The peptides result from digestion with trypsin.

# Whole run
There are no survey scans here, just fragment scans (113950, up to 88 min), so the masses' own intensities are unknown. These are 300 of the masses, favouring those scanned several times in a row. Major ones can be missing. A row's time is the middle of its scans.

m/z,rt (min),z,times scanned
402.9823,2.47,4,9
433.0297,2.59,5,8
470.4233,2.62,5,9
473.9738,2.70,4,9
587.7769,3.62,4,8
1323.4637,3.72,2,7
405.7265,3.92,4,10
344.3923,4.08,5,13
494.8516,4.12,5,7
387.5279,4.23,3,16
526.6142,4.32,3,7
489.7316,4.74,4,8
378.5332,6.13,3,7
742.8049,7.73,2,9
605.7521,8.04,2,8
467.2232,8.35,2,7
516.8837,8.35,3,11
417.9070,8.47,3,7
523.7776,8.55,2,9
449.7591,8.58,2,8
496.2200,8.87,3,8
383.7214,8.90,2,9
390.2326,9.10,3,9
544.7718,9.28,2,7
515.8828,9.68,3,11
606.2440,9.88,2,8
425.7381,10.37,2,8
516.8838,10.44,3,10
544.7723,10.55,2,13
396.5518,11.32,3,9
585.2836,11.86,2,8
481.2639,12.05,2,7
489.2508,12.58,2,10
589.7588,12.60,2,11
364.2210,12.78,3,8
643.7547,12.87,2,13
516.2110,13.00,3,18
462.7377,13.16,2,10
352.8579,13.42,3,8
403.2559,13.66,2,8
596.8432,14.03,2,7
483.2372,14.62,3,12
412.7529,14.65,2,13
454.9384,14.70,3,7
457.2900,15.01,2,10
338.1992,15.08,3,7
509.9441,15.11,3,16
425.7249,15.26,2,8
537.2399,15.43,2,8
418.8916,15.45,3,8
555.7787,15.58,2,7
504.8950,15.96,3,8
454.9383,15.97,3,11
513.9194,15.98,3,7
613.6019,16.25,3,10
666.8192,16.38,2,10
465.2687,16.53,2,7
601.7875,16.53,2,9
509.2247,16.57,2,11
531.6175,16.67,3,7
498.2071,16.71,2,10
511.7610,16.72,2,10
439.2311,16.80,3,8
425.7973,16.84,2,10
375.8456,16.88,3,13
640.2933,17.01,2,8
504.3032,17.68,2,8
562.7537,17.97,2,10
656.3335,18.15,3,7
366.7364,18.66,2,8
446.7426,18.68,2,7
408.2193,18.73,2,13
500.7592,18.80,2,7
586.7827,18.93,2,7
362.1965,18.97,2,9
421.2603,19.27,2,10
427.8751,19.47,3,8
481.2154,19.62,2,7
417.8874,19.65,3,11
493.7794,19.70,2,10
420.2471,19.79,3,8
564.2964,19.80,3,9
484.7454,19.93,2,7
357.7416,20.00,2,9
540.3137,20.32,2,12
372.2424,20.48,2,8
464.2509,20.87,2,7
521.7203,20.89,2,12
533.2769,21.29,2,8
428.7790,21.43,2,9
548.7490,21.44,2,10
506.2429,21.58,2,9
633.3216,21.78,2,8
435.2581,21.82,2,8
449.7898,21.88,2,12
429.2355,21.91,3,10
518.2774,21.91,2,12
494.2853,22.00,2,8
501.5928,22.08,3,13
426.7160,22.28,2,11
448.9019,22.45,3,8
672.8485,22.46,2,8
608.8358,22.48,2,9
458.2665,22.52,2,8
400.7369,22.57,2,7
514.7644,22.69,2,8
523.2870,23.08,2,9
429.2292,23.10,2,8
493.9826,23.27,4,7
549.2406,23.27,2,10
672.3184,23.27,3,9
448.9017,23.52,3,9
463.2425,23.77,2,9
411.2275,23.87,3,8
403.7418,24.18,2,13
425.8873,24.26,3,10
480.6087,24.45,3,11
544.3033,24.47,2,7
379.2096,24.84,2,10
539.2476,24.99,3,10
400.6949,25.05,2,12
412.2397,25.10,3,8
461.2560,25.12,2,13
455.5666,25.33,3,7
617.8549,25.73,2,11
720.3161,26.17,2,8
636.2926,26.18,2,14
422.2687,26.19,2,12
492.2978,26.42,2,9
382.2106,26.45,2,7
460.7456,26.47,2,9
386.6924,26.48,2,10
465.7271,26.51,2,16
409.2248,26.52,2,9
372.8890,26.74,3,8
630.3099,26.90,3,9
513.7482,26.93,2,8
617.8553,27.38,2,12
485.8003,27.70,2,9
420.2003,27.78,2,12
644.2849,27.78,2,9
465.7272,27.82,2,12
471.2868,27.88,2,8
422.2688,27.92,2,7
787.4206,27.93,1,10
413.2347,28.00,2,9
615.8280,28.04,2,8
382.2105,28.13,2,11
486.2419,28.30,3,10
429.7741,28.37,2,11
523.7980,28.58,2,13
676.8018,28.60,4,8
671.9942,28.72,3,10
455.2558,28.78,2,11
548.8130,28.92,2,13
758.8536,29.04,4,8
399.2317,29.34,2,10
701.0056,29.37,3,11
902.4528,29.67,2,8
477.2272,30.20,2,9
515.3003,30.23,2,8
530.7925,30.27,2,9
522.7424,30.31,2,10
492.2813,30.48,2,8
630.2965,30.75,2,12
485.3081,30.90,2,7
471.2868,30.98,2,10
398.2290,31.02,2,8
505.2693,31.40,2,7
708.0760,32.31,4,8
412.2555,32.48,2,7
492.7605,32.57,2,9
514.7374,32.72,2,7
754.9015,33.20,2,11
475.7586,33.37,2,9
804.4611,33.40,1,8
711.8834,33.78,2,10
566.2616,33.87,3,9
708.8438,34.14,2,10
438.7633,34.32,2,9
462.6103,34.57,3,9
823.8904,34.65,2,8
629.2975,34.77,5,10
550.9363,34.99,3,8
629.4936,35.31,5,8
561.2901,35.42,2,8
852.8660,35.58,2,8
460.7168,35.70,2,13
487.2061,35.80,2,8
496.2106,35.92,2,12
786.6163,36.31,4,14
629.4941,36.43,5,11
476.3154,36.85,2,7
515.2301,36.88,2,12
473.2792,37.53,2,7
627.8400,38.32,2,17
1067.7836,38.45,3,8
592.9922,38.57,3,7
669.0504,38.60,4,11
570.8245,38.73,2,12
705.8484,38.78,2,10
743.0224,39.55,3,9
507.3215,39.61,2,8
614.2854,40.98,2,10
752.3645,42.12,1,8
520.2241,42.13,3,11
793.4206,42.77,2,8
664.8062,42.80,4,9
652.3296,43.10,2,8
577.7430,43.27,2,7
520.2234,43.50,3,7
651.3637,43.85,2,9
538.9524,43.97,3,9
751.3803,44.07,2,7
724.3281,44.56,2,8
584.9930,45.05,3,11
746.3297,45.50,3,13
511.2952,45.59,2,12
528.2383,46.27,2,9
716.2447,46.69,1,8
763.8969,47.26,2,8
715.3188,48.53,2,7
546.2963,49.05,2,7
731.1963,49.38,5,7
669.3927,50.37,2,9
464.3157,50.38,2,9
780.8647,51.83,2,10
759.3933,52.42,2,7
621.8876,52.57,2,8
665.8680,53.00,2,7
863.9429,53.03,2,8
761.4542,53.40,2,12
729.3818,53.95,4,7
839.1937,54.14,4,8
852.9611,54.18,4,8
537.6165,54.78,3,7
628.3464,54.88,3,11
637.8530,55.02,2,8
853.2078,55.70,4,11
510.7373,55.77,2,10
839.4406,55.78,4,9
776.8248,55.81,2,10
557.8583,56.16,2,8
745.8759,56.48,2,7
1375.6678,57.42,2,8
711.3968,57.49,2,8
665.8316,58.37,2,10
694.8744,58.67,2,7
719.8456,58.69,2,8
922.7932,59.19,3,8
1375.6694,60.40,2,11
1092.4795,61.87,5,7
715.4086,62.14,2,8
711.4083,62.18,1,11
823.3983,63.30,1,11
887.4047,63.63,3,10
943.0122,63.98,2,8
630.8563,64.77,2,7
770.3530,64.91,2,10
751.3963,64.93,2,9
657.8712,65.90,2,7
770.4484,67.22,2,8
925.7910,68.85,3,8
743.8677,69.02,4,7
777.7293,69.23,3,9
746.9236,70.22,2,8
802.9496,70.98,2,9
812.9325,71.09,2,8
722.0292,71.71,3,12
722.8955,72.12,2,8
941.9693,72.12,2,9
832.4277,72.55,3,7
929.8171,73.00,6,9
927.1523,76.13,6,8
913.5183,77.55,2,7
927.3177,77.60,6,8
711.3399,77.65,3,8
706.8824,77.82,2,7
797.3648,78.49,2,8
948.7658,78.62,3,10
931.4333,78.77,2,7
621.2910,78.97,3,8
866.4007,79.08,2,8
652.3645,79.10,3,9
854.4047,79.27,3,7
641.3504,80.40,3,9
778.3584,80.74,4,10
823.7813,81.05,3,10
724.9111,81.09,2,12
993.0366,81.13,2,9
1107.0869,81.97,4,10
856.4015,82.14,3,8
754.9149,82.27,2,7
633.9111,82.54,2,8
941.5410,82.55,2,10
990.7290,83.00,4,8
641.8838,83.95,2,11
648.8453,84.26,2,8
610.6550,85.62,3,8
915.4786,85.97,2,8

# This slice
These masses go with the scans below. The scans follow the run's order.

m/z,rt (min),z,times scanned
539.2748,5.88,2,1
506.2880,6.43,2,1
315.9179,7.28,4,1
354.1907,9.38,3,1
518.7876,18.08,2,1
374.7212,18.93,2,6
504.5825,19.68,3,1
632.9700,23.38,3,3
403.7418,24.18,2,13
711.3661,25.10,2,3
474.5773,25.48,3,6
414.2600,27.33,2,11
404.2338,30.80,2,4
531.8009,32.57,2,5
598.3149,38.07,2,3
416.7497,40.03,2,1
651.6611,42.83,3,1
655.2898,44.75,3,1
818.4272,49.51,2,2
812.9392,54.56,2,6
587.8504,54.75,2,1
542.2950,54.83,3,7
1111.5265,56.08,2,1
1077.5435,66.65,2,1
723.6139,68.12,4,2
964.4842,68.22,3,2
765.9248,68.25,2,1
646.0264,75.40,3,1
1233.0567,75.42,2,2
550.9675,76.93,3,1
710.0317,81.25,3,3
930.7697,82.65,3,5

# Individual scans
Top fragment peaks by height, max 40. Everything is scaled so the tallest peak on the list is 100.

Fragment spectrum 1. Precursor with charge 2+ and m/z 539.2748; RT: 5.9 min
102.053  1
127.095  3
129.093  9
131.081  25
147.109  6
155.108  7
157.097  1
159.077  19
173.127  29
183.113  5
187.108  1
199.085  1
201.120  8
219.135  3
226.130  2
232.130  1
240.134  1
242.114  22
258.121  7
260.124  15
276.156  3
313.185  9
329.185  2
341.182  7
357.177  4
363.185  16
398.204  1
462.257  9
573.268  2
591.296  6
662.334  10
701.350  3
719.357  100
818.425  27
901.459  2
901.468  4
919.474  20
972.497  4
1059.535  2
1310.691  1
Top candidate: SATVGAEVSEK
Assignment confidence: confident, 99%
Close rivals: none
Explained peaks: 276.156 [y2]; 363.185 [y3]; 462.257 [y4]; 591.296 [y5]; 662.334 [y6]; 719.357 [y7]; 818.425 [y8]; 919.474 [y9]; 159.077 [b2]; 260.124 [b3]; 701.350 [y7-H2O]; 901.459 [y9-H2O]; 972.497 [y10-H2O]; 242.114 [b3-H2O]; 341.182 [b4-H2O]; 398.204 [b5-H2O]; 131.081 [a2]; 232.130 [a3]; 157.097 [internal VG]; 187.108 [internal VS]; 329.185 [internal ATVG]; 357.177 [internal VGAE]

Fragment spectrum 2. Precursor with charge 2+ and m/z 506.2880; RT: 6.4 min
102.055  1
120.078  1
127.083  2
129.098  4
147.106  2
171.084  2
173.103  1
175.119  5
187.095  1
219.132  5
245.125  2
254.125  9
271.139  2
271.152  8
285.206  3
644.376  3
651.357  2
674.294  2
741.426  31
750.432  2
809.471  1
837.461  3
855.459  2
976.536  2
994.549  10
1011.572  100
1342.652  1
Top candidate: NRPPVSVSR
Assignment confidence: confident, 99%
Close rivals: none
Explained peaks: 175.119 [y1]; 644.376 [y6]; 741.426 [y7]; 271.152 [b2]; 651.357 [b6]; 750.432 [b7]; 837.461 [b8]; 245.125 [y2-NH3]; 254.125 [b2-NH3]; 1011.572 [precursor]

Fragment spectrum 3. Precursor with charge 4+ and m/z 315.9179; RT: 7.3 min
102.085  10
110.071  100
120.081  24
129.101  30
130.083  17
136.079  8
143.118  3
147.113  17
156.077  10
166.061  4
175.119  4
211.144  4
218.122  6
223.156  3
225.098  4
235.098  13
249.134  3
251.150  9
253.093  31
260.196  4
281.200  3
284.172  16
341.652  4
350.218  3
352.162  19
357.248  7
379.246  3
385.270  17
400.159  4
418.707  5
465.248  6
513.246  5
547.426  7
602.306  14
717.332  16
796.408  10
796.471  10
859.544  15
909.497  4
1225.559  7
Top candidate: DHVIHDFIHK
Assignment confidence: confident, 99%
Close rivals: none
Explained peaks: 147.113 [y1]; 284.172 [y2]; 796.408 [y6]; 909.497 [y7]; 253.093 [b2]; 352.162 [b3]; 465.248 [b4]; 602.306 [b5]; 717.332 [b6]; 129.101 [y1-H2O]; 379.246 [y3-H2O]; 225.098 [a2]; 223.156 [internal IH-CO]; 251.150 [internal IH]; 350.218 [internal HVI]; 400.159 [internal HDF]; 513.246 [internal IHDF]; 110.071 [Imm-H]; 120.081 [Imm-F]

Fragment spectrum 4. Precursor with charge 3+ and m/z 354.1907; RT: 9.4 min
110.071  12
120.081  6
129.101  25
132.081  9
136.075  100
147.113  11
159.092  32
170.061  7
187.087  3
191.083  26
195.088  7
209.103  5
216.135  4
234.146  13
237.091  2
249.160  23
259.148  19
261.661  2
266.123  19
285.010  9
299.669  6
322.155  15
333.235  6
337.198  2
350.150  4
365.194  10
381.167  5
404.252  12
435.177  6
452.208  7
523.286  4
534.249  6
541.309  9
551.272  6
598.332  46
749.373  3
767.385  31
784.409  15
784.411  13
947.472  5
Top candidate: LYWGHAVSK
Assignment confidence: confident, 99%
Close rivals: none
Explained peaks: 147.113 [y1]; 234.146 [y2]; 404.252 [y4]; 541.309 [y5]; 598.332 [y6]; 299.669 [y6++]; 784.409 [y7]; 947.472 [y8]; 129.101 [y1-H2O]; 216.135 [y2-H2O]; 767.385 [y7-NH3]; 249.160 [a2]; 195.088 [internal GH]; 209.103 [internal HA]; 266.123 [internal GHA]; 322.155 [internal YW-CO]; 350.150 [internal YW]; 365.194 [internal GHAV]; 381.167 [internal WGH]; 110.071 [Imm-H]; 136.075 [Imm-Y]; 159.092 [Imm-W]

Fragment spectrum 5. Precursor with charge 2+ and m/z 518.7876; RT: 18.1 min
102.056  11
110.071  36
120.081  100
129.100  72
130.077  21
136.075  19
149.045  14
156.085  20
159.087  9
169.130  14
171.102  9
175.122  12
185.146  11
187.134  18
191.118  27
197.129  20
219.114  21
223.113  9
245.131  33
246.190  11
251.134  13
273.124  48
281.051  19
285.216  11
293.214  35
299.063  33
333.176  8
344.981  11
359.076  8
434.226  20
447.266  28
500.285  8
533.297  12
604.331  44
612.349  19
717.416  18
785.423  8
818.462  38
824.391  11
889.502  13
Top candidate: FATIAVTGEK
Assignment confidence: confident, 99%
Close rivals: none
Explained peaks: 333.176 [y3]; 434.226 [y4]; 533.297 [y5]; 604.331 [y6]; 717.416 [y7]; 818.462 [y8]; 889.502 [y9]; 219.114 [b2]; 191.118 [a2]; 102.056 [Imm-E]; 120.081 [Imm-F]

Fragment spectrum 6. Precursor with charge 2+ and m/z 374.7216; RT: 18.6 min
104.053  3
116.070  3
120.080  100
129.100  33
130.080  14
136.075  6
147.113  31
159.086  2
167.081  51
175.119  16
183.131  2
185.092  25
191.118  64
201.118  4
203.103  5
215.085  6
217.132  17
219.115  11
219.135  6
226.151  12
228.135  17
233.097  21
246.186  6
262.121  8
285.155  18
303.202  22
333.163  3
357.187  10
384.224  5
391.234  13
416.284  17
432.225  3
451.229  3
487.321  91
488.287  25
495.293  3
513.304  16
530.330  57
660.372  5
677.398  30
Top candidate: AFNLGVK
Assignment confidence: confident, 99%
Close rivals: none
Explained peaks: 147.113 [y1]; 303.202 [y3]; 416.284 [y4]; 530.330 [y5]; 677.398 [y6]; 219.115 [b2]; 129.100 [y1-H2O]; 513.304 [y5-NH3]; 660.372 [y6-NH3]; 191.118 [a2]; 228.135 [internal NL]; 285.155 [internal NLG]; 384.224 [internal NLGV]; 432.225 [internal FNLG]; 120.080 [Imm-F]

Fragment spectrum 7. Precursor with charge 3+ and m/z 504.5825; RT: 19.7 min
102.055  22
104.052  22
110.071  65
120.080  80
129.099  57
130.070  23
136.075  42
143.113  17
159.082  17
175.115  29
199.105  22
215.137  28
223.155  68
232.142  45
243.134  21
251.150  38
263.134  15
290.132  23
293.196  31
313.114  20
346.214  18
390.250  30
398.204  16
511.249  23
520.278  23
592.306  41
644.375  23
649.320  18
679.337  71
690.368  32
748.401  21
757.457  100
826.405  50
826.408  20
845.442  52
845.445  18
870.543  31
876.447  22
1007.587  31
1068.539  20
Top candidate: ESNIELFSSN(+0.98)SKR
Assignment confidence: probable, 85%
Close rivals: something else [unlikely, 15%]
Explained peaks: 390.250 [y3]; 592.306 [y5]; 679.337 [y6]; 826.405 [y7]; 1068.539 [y9]; 313.114 [b3-H2O]; 102.055 [a1]; 120.080 [Imm-F]

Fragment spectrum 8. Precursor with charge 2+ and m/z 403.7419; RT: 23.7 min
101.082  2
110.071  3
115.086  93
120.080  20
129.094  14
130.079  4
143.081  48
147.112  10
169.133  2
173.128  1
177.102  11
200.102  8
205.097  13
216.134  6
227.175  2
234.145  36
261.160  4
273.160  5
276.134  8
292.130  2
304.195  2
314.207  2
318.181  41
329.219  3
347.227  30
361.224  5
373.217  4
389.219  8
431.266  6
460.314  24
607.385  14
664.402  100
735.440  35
Top candidate: AAGFLLSK
Assignment confidence: confident, 99%
Close rivals: none
Explained peaks: 147.112 [y1]; 234.145 [y2]; 347.227 [y3]; 460.314 [y4]; 607.385 [y5]; 304.195 [y5++]; 664.402 [y6]; 735.440 [y7]; 143.081 [b2]; 200.102 [b3]; 216.134 [y2-H2O]; 329.219 [y3-H2O]; 115.086 [a2]; 177.102 [internal GF-CO]; 205.097 [internal GF]; 227.175 [internal LL]; 261.160 [internal FL]; 276.134 [internal AGF]; 314.207 [internal LLS]; 318.181 [internal GFL]; 389.219 [internal AGFL]; 431.266 [internal GFLL]; 120.080 [Imm-F]

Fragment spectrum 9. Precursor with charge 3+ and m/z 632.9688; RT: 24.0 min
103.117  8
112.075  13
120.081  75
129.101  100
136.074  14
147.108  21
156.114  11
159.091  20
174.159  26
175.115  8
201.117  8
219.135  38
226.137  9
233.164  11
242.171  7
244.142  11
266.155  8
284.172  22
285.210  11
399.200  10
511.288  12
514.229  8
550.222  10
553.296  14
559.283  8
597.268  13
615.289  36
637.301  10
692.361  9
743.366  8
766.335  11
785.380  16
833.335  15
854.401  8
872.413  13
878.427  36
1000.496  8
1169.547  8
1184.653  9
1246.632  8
Top candidate: KIFTSDADFSGITDDHK
Assignment confidence: confident, 99%
Close rivals: none
Explained peaks: 284.172 [y2]; 399.200 [y3]; 514.229 [y4]; 785.380 [y7]; 872.413 [y8]; 692.361 [b6]; 878.427 [b8]; 1169.547 [b11]; 597.268 [y5-H2O]; 854.401 [y8-H2O]; 120.081 [Imm-F]

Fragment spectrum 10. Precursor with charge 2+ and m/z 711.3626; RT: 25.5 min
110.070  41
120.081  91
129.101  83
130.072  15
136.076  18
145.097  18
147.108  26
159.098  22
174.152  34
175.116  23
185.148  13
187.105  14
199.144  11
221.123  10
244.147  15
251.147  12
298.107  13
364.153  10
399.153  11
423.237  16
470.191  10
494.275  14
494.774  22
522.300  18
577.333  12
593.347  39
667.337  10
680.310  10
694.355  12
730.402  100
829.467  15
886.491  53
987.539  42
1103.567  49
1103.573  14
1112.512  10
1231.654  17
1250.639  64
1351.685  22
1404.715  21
Top candidate: ATFDTGVHAVTFR
Assignment confidence: confident, 99%
Close rivals: none
Explained peaks: 175.116 [y1]; 423.237 [y3]; 522.300 [y4]; 593.347 [y5]; 730.402 [y6]; 829.467 [y7]; 886.491 [y8]; 987.539 [y9]; 494.275 [y9++]; 667.337 [y12-NH3++]; 145.097 [a2]; 364.153 [internal TFD]; 110.070 [Imm-H]; 120.081 [Imm-F]

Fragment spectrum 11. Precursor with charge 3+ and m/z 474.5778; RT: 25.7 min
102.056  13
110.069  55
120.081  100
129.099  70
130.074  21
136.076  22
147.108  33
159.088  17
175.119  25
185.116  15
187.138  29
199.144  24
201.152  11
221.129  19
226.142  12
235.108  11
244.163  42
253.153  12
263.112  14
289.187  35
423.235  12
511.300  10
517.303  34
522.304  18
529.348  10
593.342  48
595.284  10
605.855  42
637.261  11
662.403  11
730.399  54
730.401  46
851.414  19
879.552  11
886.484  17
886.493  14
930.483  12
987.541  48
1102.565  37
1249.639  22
The same neutral mass as scan 10, in a different charge state and at about the same time. Recurring here: that scan's y1, y3, y4, y5, y6, y8 and y9.
Top candidate: ATFDTGVHAVTFR
Assignment confidence: confident, 99%
Close rivals: none
Explained peaks: 175.119 [y1]; 423.235 [y3]; 522.304 [y4]; 593.342 [y5]; 730.399 [y6]; 886.493 [y8]; 987.541 [y9]; 1102.565 [y10]; 1249.639 [y11]; 110.069 [Imm-H]; 120.081 [Imm-F]

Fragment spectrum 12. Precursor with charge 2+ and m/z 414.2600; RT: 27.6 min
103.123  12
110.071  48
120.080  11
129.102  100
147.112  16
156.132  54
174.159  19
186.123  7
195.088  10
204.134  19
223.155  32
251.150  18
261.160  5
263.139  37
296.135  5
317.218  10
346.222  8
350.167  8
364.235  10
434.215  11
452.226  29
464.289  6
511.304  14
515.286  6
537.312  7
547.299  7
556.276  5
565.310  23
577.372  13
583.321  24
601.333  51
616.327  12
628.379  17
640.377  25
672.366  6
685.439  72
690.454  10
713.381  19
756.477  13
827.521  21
Top candidate: HILFLGK
Assignment confidence: confident, 99%
Close rivals: none
Explained peaks: 147.112 [y1]; 204.134 [y2]; 317.218 [y3]; 464.289 [y4]; 577.372 [y5]; 690.454 [y6]; 251.150 [b2]; 364.235 [b3]; 511.304 [b4]; 129.102 [y1-H2O]; 186.123 [y2-H2O]; 346.222 [b3-H2O]; 223.155 [a2]; 110.071 [Imm-H]; 120.080 [Imm-F]

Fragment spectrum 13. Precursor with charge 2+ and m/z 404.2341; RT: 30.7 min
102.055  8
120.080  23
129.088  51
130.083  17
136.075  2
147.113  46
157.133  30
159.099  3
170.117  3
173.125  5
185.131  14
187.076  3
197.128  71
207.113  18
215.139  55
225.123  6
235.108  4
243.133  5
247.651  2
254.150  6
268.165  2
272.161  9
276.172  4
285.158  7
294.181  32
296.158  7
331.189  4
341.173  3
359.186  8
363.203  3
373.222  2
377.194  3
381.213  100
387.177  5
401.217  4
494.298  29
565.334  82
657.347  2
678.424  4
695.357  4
Top candidate: EIAISFK
Assignment confidence: probable, 95%
Close rivals: none
Explained peaks: 147.113 [y1]; 294.181 [y2]; 381.213 [y3]; 494.298 [y4]; 247.651 [y4++]; 565.334 [y5]; 678.424 [y6]; 243.133 [b2]; 276.172 [y2-H2O]; 363.203 [y3-H2O]; 225.123 [b2-H2O]; 296.158 [b3-H2O]; 102.055 [a1]; 215.139 [a2]; 207.113 [internal SF-CO]; 235.108 [internal SF]; 254.150 [internal AIS-H2O]; 272.161 [internal AIS]; 120.080 [Imm-F]

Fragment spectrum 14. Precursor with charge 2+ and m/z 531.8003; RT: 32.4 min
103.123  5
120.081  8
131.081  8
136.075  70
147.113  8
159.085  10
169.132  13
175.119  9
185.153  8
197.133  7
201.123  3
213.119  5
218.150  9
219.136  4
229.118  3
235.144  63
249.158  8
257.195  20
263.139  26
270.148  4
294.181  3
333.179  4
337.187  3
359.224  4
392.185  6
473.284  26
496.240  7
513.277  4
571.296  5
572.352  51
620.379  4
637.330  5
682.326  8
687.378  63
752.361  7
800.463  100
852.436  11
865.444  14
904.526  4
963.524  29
Top candidate: VYLDVGLQR
Assignment confidence: confident, 99%
Close rivals: none
Explained peaks: 175.119 [y1]; 473.284 [y4]; 572.352 [y5]; 687.378 [y6]; 800.463 [y7]; 963.524 [y8]; 263.139 [b2]; 235.144 [a2]; 201.123 [internal LD-CO]; 229.118 [internal LD]; 136.075 [Imm-Y]

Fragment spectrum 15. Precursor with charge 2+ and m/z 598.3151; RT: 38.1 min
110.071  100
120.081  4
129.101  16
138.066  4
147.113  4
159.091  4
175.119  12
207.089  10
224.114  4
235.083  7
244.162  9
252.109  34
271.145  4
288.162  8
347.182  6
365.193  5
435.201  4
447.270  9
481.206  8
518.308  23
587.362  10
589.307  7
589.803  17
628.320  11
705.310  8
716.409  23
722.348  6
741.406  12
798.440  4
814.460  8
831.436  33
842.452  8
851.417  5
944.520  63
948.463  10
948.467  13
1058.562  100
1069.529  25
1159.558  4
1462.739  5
Top candidate: HNIDELWLR
Assignment confidence: confident, 99%
Close rivals: none
Explained peaks: 175.119 [y1]; 587.362 [y4]; 716.409 [y5]; 831.436 [y6]; 944.520 [y7]; 1058.562 [y8]; 252.109 [b2]; 365.193 [b3]; 722.348 [b6]; 235.083 [b2-NH3]; 347.182 [b3-H2O]; 224.114 [a2]; 589.307 [precursor-H2O++]; 589.803 [precursor-NH3++]; 110.071 [Imm-H]; 159.091 [Imm-W]

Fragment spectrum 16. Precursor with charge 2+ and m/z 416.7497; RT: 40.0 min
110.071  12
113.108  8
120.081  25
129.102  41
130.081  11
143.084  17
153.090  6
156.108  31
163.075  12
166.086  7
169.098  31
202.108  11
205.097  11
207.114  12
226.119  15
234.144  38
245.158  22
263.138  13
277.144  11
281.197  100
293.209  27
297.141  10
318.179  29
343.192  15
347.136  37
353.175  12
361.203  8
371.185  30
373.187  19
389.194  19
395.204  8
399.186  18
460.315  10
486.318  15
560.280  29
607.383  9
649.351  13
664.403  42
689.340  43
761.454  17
Relative to scan 8, the neutral mass is about 26.02 Da heavier. Recurring here: that scan's y2, y4, y5 and y6. Shifted by that mass: scan 8's b2 to 169.098, b3 to 226.119.
Top candidate: (+26.02)-AAGFLLSK
Assignment confidence: likely, 75%
Close rivals: something else [unlikely, 25%]
Explained peaks: 234.144 [y2]; 460.315 [y4]; 607.383 [y5]; 664.403 [y6]; 169.098 [b2]; 226.119 [b3]; 373.187 [b4]; 129.102 [y1-H2O]; 318.179 [internal GFL]; 120.081 [Imm-F]

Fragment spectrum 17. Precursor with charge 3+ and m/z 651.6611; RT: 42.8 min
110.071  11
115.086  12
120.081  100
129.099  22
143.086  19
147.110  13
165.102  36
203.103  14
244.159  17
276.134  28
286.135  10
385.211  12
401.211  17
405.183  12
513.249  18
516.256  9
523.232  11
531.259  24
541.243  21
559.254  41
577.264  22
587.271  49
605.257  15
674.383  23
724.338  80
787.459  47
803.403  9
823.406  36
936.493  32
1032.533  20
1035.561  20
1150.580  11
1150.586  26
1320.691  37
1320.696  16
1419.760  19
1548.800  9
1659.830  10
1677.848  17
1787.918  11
Top candidate: FQEEVGLDVLVHGEPER
Assignment confidence: confident, 99%
Close rivals: none
Explained peaks: 401.211 [y3]; 724.338 [y6]; 823.406 [y7]; 936.493 [y8]; 1035.561 [y9]; 1150.586 [y10]; 1320.691 [y12]; 1419.760 [y13]; 1548.800 [y14]; 1677.848 [y15]; 276.134 [b2]; 803.403 [b7]; 1659.830 [y15-H2O]; 385.211 [internal VGLD]; 110.071 [Imm-H]; 120.081 [Imm-F]

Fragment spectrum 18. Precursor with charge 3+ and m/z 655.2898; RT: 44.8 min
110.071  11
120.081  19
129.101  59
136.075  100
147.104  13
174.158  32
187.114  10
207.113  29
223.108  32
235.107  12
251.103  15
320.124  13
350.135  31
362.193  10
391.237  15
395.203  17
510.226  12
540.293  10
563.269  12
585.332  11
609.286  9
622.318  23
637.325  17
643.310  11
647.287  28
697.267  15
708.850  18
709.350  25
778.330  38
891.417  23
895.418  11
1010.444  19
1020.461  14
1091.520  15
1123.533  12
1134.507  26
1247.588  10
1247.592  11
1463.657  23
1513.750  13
Top candidate: YSSYSELNEIMHDYGR
Assignment confidence: confident, 99%
Close rivals: none
Explained peaks: 395.203 [y3]; 510.226 [y4]; 647.287 [y5]; 778.330 [y6]; 891.417 [y7]; 1020.461 [y8]; 1134.507 [y9]; 1247.588 [y10]; 1463.657 [y12]; 251.103 [b2]; 320.124 [b3-H2O]; 223.108 [a2]; 110.071 [Imm-H]; 136.075 [Imm-Y]
Further peaks fit a co-eluting peptide: SFDVPPPVIDDASPYSQK [z=3] - 235.107 [b2]; 350.135 [b3]; 622.318 [y5]; 643.310 [b6]; 709.350 [y6]; 895.418 [y8]; 1010.444 [y9]; 1123.533 [y10]; 1513.750 [y14]

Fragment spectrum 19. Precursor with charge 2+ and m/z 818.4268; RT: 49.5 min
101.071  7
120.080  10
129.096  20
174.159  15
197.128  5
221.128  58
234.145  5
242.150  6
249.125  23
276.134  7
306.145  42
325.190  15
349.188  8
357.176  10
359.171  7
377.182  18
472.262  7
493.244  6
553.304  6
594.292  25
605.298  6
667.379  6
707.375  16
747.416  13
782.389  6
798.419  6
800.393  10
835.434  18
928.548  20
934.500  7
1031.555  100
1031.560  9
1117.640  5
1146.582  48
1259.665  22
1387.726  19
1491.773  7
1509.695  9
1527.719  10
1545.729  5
Top candidate: TFGALDPVQITQMSK
Assignment confidence: confident, 99%
Close rivals: none
Explained peaks: 234.145 [y2]; 493.244 [y4]; 594.292 [y5]; 707.375 [y6]; 835.434 [y7]; 934.500 [y8]; 1031.555 [y9]; 1146.582 [y10]; 1259.665 [y11]; 1387.726 [y13]; 249.125 [b2]; 306.145 [b3]; 377.182 [b4]; 605.298 [b6]; 359.171 [b4-H2O]; 221.128 [a2]; 349.188 [a4]; 197.128 [internal PV]; 242.150 [internal QI]; 276.134 [internal FGA]; 325.190 [internal PVQ]; 357.176 [internal GALD]; 667.379 [internal PVQITQ]; 101.071 [Imm-Q]; 120.080 [Imm-F]

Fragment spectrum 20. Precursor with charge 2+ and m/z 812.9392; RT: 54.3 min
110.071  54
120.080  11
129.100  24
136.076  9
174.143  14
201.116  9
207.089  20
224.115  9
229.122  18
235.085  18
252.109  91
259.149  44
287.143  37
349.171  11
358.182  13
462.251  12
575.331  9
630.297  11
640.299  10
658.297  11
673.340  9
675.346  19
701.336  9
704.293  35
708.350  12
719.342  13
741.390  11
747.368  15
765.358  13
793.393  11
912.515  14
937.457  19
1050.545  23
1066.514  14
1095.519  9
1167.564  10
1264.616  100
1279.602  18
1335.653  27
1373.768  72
Top candidate: HNPLILFDNVISDK
Assignment confidence: probable, 90%
Close rivals: none
Explained peaks: 349.171 [y3]; 937.457 [y8]; 1050.545 [y9]; 1373.768 [y12]; 252.109 [b2]; 462.251 [b4]; 575.331 [b5]; 235.085 [b2-NH3]; 224.115 [a2]; 110.071 [Imm-H]; 120.080 [Imm-F]

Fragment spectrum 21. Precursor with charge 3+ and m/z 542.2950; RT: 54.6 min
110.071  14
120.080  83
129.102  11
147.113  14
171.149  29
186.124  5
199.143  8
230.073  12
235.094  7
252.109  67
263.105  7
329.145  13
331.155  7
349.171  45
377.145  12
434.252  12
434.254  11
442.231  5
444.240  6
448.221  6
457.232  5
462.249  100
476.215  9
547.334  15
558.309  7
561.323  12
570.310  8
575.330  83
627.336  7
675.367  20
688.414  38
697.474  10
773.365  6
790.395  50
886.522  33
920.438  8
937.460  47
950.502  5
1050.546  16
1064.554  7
The same neutral mass as scan 20, in a different charge state and at about the same time. The peaks in common include that scan's b2, b4, b5, y3, y8 and y9.
Top candidate: HNPLILFDNVISDK
Assignment confidence: confident, 99%
Close rivals: none
Explained peaks: 147.113 [y1]; 349.171 [y3]; 561.323 [y5]; 675.367 [y6]; 790.395 [y7]; 937.460 [y8]; 1050.546 [y9]; 252.109 [b2]; 462.249 [b4]; 575.330 [b5]; 688.414 [b6]; 950.502 [b8]; 1064.554 [b9]; 129.102 [y1-H2O]; 773.365 [y7-NH3]; 920.438 [y8-NH3]; 331.155 [b3-H2O]; 444.240 [b4-H2O]; 434.252 [a4]; 547.334 [a5]; 263.105 [internal FD]; 329.145 [internal DNV]; 377.145 [internal FDN]; 442.231 [internal DNVI]; 476.215 [internal FDNV]; 110.071 [Imm-H]; 120.080 [Imm-F]

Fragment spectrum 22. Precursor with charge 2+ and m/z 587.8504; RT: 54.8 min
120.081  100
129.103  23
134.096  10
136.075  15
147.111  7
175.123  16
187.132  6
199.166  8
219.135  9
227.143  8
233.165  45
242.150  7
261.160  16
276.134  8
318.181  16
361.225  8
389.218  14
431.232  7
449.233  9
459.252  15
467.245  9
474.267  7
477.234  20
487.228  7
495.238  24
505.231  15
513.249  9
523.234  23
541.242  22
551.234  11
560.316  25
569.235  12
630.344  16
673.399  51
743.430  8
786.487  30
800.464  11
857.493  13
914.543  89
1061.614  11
Top candidate: LFGAILTGLNR
Assignment confidence: confident, 99%
Close rivals: none
Explained peaks: 560.316 [y5]; 673.399 [y6]; 786.487 [y7]; 914.543 [y9]; 1061.614 [y10]; 261.160 [b2]; 318.181 [b3]; 389.218 [b4]; 233.165 [a2]; 361.225 [a4]; 242.150 [internal GAI]; 276.134 [internal FGA]; 120.081 [Imm-F]

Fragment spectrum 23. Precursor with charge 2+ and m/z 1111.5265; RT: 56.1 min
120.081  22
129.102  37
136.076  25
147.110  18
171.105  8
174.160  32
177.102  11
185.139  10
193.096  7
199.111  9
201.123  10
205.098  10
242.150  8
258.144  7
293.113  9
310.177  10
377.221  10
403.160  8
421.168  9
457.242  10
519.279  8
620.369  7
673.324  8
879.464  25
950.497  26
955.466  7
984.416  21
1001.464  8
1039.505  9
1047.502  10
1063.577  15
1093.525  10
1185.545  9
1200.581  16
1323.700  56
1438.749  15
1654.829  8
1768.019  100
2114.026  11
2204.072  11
Top candidate: GFESFSEDPYLAGMATSSVVK
Assignment confidence: probable, 90%
Close rivals: none
Explained peaks: 147.110 [y1]; 620.369 [y6]; 879.464 [y9]; 950.497 [y10]; 1063.577 [y11]; 1323.700 [y13]; 1438.749 [y14]; 1654.829 [y16]; 205.098 [b2]; 421.168 [b4]; 129.102 [y1-H2O]; 403.160 [b4-H2O]; 177.102 [a2]; 242.150 [internal LAG]; 120.081 [Imm-F]; 136.076 [Imm-Y]

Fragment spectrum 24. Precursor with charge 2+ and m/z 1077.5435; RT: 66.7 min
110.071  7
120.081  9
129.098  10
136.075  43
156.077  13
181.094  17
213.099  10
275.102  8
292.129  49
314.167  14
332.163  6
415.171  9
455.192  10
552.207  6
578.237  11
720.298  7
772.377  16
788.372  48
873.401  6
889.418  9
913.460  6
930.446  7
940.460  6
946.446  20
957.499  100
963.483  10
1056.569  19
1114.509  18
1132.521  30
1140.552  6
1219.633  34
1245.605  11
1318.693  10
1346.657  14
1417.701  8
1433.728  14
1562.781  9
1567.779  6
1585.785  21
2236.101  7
Top candidate: MSILFEDVYVPGSETPTLR
Assignment confidence: probable, 90%
Close rivals: none
Explained peaks: 957.499 [y9]; 1056.569 [y10]; 1219.633 [y11]; 1318.693 [y12]; 1433.728 [y13]; 1562.781 [y14]; 332.163 [b3]; 120.081 [Imm-F]; 136.075 [Imm-Y]

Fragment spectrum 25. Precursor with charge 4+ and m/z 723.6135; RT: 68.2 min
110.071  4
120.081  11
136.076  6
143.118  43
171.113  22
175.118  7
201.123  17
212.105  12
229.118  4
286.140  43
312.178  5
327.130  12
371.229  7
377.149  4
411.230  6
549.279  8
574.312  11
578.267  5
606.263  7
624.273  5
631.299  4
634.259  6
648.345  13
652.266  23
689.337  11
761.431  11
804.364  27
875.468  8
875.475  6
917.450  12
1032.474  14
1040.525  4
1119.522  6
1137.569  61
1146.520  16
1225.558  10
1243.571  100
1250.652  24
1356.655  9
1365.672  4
Top candidate: GLDIPNVTHVINFDLPNDIDDYVHR
Assignment confidence: confident, 99%
Close rivals: none
Explained peaks: 175.118 [y1]; 312.178 [y2]; 574.312 [y4]; 689.337 [y5]; 804.364 [y6]; 917.450 [y7]; 1032.474 [y8]; 1146.520 [y9]; 1243.571 [y10]; 1356.655 [y11]; 578.267 [y14+++]; 171.113 [b2]; 286.140 [b3]; 1225.558 [y10-H2O]; 143.118 [a2]; 201.123 [internal VT]; 212.105 [internal PN]; 229.118 [internal LD]; 327.130 [internal PND]; 549.279 [internal PNVTH]; 648.345 [internal PNVTHV]; 110.071 [Imm-H]; 120.081 [Imm-F]; 136.076 [Imm-Y]

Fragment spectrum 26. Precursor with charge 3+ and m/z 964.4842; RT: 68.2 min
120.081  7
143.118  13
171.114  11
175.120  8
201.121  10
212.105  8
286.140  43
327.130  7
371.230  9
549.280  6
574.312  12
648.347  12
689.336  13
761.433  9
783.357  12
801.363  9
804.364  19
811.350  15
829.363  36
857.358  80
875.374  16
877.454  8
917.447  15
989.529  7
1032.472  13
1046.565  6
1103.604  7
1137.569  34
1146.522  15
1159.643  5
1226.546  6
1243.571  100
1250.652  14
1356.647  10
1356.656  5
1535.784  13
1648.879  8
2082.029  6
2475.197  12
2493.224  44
Same neutral mass as scan 25, at another charge and at about the same time. Recurring here: scan 25's y4, y5, y6, y7, y8, y9, y10 and y11.
Top candidate: GLDIPNVTHVINFDLPNDIDDYVHR
Assignment confidence: confident, 99%
Close rivals: none
Explained peaks: 175.120 [y1]; 574.312 [y4]; 689.336 [y5]; 804.364 [y6]; 917.447 [y7]; 1032.472 [y8]; 1146.522 [y9]; 1243.571 [y10]; 1356.656 [y11]; 2082.029 [y17]; 2493.224 [y21]; 171.114 [b2]; 286.140 [b3]; 1046.565 [b10]; 1159.643 [b11]; 1535.784 [b14]; 1648.879 [b15]; 1226.546 [y10-NH3]; 801.363 [y13-NH3++]; 2475.197 [y21-H2O]; 143.118 [a2]; 212.105 [internal PN]; 327.130 [internal PND]; 549.280 [internal PNVTH]; 648.347 [internal PNVTHV]; 120.081 [Imm-F]

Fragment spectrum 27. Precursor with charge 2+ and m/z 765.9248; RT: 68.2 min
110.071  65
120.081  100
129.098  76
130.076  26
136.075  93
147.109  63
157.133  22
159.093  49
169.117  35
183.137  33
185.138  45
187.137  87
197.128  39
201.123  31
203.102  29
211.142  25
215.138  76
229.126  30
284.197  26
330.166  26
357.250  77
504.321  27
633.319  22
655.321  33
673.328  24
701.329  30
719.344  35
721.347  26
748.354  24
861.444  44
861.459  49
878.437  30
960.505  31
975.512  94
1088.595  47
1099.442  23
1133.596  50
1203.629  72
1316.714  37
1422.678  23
Top candidate: LTLDINS(+27.99)ELFPIK
Assignment confidence: probable, 85%
Close rivals: something else [unlikely, 15%]
Explained peaks: 357.250 [y3]; 504.321 [y4]; 861.459 [y7]; 975.512 [y8]; 1088.595 [y9]; 1203.629 [y10]; 1316.714 [y11]; 215.138 [b2]; 197.128 [b2-H2O]; 330.166 [internal TLD]; 120.081 [Imm-F]

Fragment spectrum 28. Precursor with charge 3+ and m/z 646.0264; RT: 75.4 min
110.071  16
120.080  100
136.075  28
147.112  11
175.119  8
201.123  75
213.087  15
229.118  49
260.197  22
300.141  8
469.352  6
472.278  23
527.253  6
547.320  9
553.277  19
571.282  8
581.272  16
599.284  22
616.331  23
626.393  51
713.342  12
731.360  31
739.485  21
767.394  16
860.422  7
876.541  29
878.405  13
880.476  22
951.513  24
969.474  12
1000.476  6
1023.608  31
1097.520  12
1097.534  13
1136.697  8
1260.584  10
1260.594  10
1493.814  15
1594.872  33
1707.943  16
Top candidate: DLLTNDQLFHLPQLLR
Assignment confidence: confident, 99%
Close rivals: none
Explained peaks: 175.119 [y1]; 626.393 [y5]; 739.485 [y6]; 876.541 [y7]; 1023.608 [y8]; 1136.697 [y9]; 1493.814 [y12]; 1594.872 [y13]; 1707.943 [y14]; 229.118 [b2]; 201.123 [a2]; 110.071 [Imm-H]; 120.080 [Imm-F]

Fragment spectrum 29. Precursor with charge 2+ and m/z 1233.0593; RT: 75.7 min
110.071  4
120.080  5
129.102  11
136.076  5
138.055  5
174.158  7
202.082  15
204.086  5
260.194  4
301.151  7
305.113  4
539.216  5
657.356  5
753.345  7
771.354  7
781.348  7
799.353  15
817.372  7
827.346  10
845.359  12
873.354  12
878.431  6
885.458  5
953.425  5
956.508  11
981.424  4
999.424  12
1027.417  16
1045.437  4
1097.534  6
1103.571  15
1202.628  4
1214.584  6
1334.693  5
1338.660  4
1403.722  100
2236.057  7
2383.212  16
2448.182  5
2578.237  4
Top candidate: unidentified

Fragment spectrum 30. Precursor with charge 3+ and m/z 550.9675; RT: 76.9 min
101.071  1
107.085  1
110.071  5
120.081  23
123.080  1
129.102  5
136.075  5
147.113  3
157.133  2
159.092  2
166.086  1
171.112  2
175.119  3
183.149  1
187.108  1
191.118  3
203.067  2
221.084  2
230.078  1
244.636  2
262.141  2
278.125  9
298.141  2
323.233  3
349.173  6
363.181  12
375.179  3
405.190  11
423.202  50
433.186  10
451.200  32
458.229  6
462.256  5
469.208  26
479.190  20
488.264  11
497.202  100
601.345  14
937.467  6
Compared with scan 20, this peptide measures about 26.02 Da heavier. Shared peaks include that scan's y3 and y8. Moved by the same mass: scan 20's b2 to 278.125, b4 to 488.264, b5 to 601.345.
Top candidate: (+26.02)-HNPLILFDNVISDK
Assignment confidence: probable, 90%
Close rivals: none
Explained peaks: 147.113 [y1]; 262.141 [y2]; 349.173 [y3]; 462.256 [y4]; 937.467 [y8]; 278.125 [b2]; 375.179 [b3]; 488.264 [b4]; 244.636 [b4++]; 601.345 [b5]; 129.102 [y1-H2O]; 166.086 [y3-H2O++]; 110.071 [Imm-H]; 120.081 [Imm-F]

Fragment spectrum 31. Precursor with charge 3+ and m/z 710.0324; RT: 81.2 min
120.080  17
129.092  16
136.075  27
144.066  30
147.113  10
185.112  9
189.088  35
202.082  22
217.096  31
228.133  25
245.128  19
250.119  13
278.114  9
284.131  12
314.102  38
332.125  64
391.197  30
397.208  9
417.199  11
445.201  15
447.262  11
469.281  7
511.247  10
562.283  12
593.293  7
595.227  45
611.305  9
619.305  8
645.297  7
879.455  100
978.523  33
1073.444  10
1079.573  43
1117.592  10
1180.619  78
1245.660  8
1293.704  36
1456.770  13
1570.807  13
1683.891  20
Top candidate: DTDILNYLTTVGLFDDGKK
Assignment confidence: confident, 99%
Close rivals: none
Explained peaks: 147.113 [y1]; 562.283 [y5]; 879.455 [y8]; 978.523 [y9]; 1079.573 [y10]; 1180.619 [y11]; 1293.704 [y12]; 1456.770 [y13]; 1570.807 [y14]; 1683.891 [y15]; 314.102 [b3-H2O]; 189.088 [a2]; 228.133 [internal LN]; 250.119 [internal NY-CO]; 278.114 [internal NY]; 391.197 [internal LNY]; 120.080 [Imm-F]; 136.075 [Imm-Y]

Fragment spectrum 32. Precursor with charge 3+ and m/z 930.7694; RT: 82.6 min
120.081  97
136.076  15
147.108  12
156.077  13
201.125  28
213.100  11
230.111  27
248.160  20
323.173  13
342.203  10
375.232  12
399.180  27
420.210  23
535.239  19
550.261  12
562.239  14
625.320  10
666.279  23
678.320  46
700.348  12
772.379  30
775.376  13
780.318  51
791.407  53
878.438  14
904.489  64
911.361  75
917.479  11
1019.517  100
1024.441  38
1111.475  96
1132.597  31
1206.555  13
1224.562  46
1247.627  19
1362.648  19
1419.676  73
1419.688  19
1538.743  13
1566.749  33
Top candidate: RTEYQLLDIDDGFLSLMNMDGDTK
Assignment confidence: confident, 99%
Close rivals: none
Explained peaks: 248.160 [y2]; 420.210 [y4]; 535.239 [y5]; 666.279 [y6]; 780.318 [y7]; 911.361 [y8]; 1024.441 [y9]; 1111.475 [y10]; 1224.562 [y11]; 550.261 [b4]; 678.320 [b5]; 791.407 [b6]; 904.489 [b7]; 1019.517 [b8]; 1132.597 [b9]; 1247.627 [b10]; 1362.648 [b11]; 1419.676 [b12]; 1566.749 [b13]; 1206.555 [y11-H2O]; 1538.743 [a13]; 201.125 [internal LS]; 342.203 [internal LLD]; 120.081 [Imm-F]; 136.076 [Imm-Y]

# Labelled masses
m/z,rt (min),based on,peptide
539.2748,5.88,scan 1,SATVGAEVSEK
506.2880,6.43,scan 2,NRPPVSVSR
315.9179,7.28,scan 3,DHVIHDFIHK
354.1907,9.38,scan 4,LYWGHAVSK
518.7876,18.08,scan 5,FATIAVTGEK
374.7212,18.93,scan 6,AFNLGVK
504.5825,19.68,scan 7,ESNIELFSSN(+0.98)SKR
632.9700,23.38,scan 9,KIFTSDADFSGITDDHK
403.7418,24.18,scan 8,AAGFLLSK
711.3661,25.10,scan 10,ATFDTGVHAVTFR
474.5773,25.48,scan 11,ATFDTGVHAVTFR
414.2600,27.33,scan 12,HILFLGK
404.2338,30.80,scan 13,EIAISFK
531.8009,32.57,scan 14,VYLDVGLQR
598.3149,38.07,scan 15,HNIDELWLR
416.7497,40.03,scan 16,(+26.02)-AAGFLLSK (uncertain)
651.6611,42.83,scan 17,FQEEVGLDVLVHGEPER
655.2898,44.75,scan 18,YSSYSELNEIMHDYGR
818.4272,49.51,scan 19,TFGALDPVQITQMSK
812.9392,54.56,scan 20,HNPLILFDNVISDK
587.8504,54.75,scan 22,LFGAILTGLNR
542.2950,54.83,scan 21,HNPLILFDNVISDK
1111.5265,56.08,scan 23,GFESFSEDPYLAGMATSSVVK
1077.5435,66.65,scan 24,MSILFEDVYVPGSETPTLR
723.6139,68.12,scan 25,GLDIPNVTHVINFDLPNDIDDYVHR
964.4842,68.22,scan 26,GLDIPNVTHVINFDLPNDIDDYVHR
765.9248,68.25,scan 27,LTLDINS(+27.99)ELFPIK
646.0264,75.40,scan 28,DLLTNDQLFHLPQLLR
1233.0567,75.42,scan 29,no label
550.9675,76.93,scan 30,(+26.02)-HNPLILFDNVISDK
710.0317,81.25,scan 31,DTDILNYLTTVGLFDDGKK
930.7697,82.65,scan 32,RTEYQLLDIDDGFLSLMNMDGDTK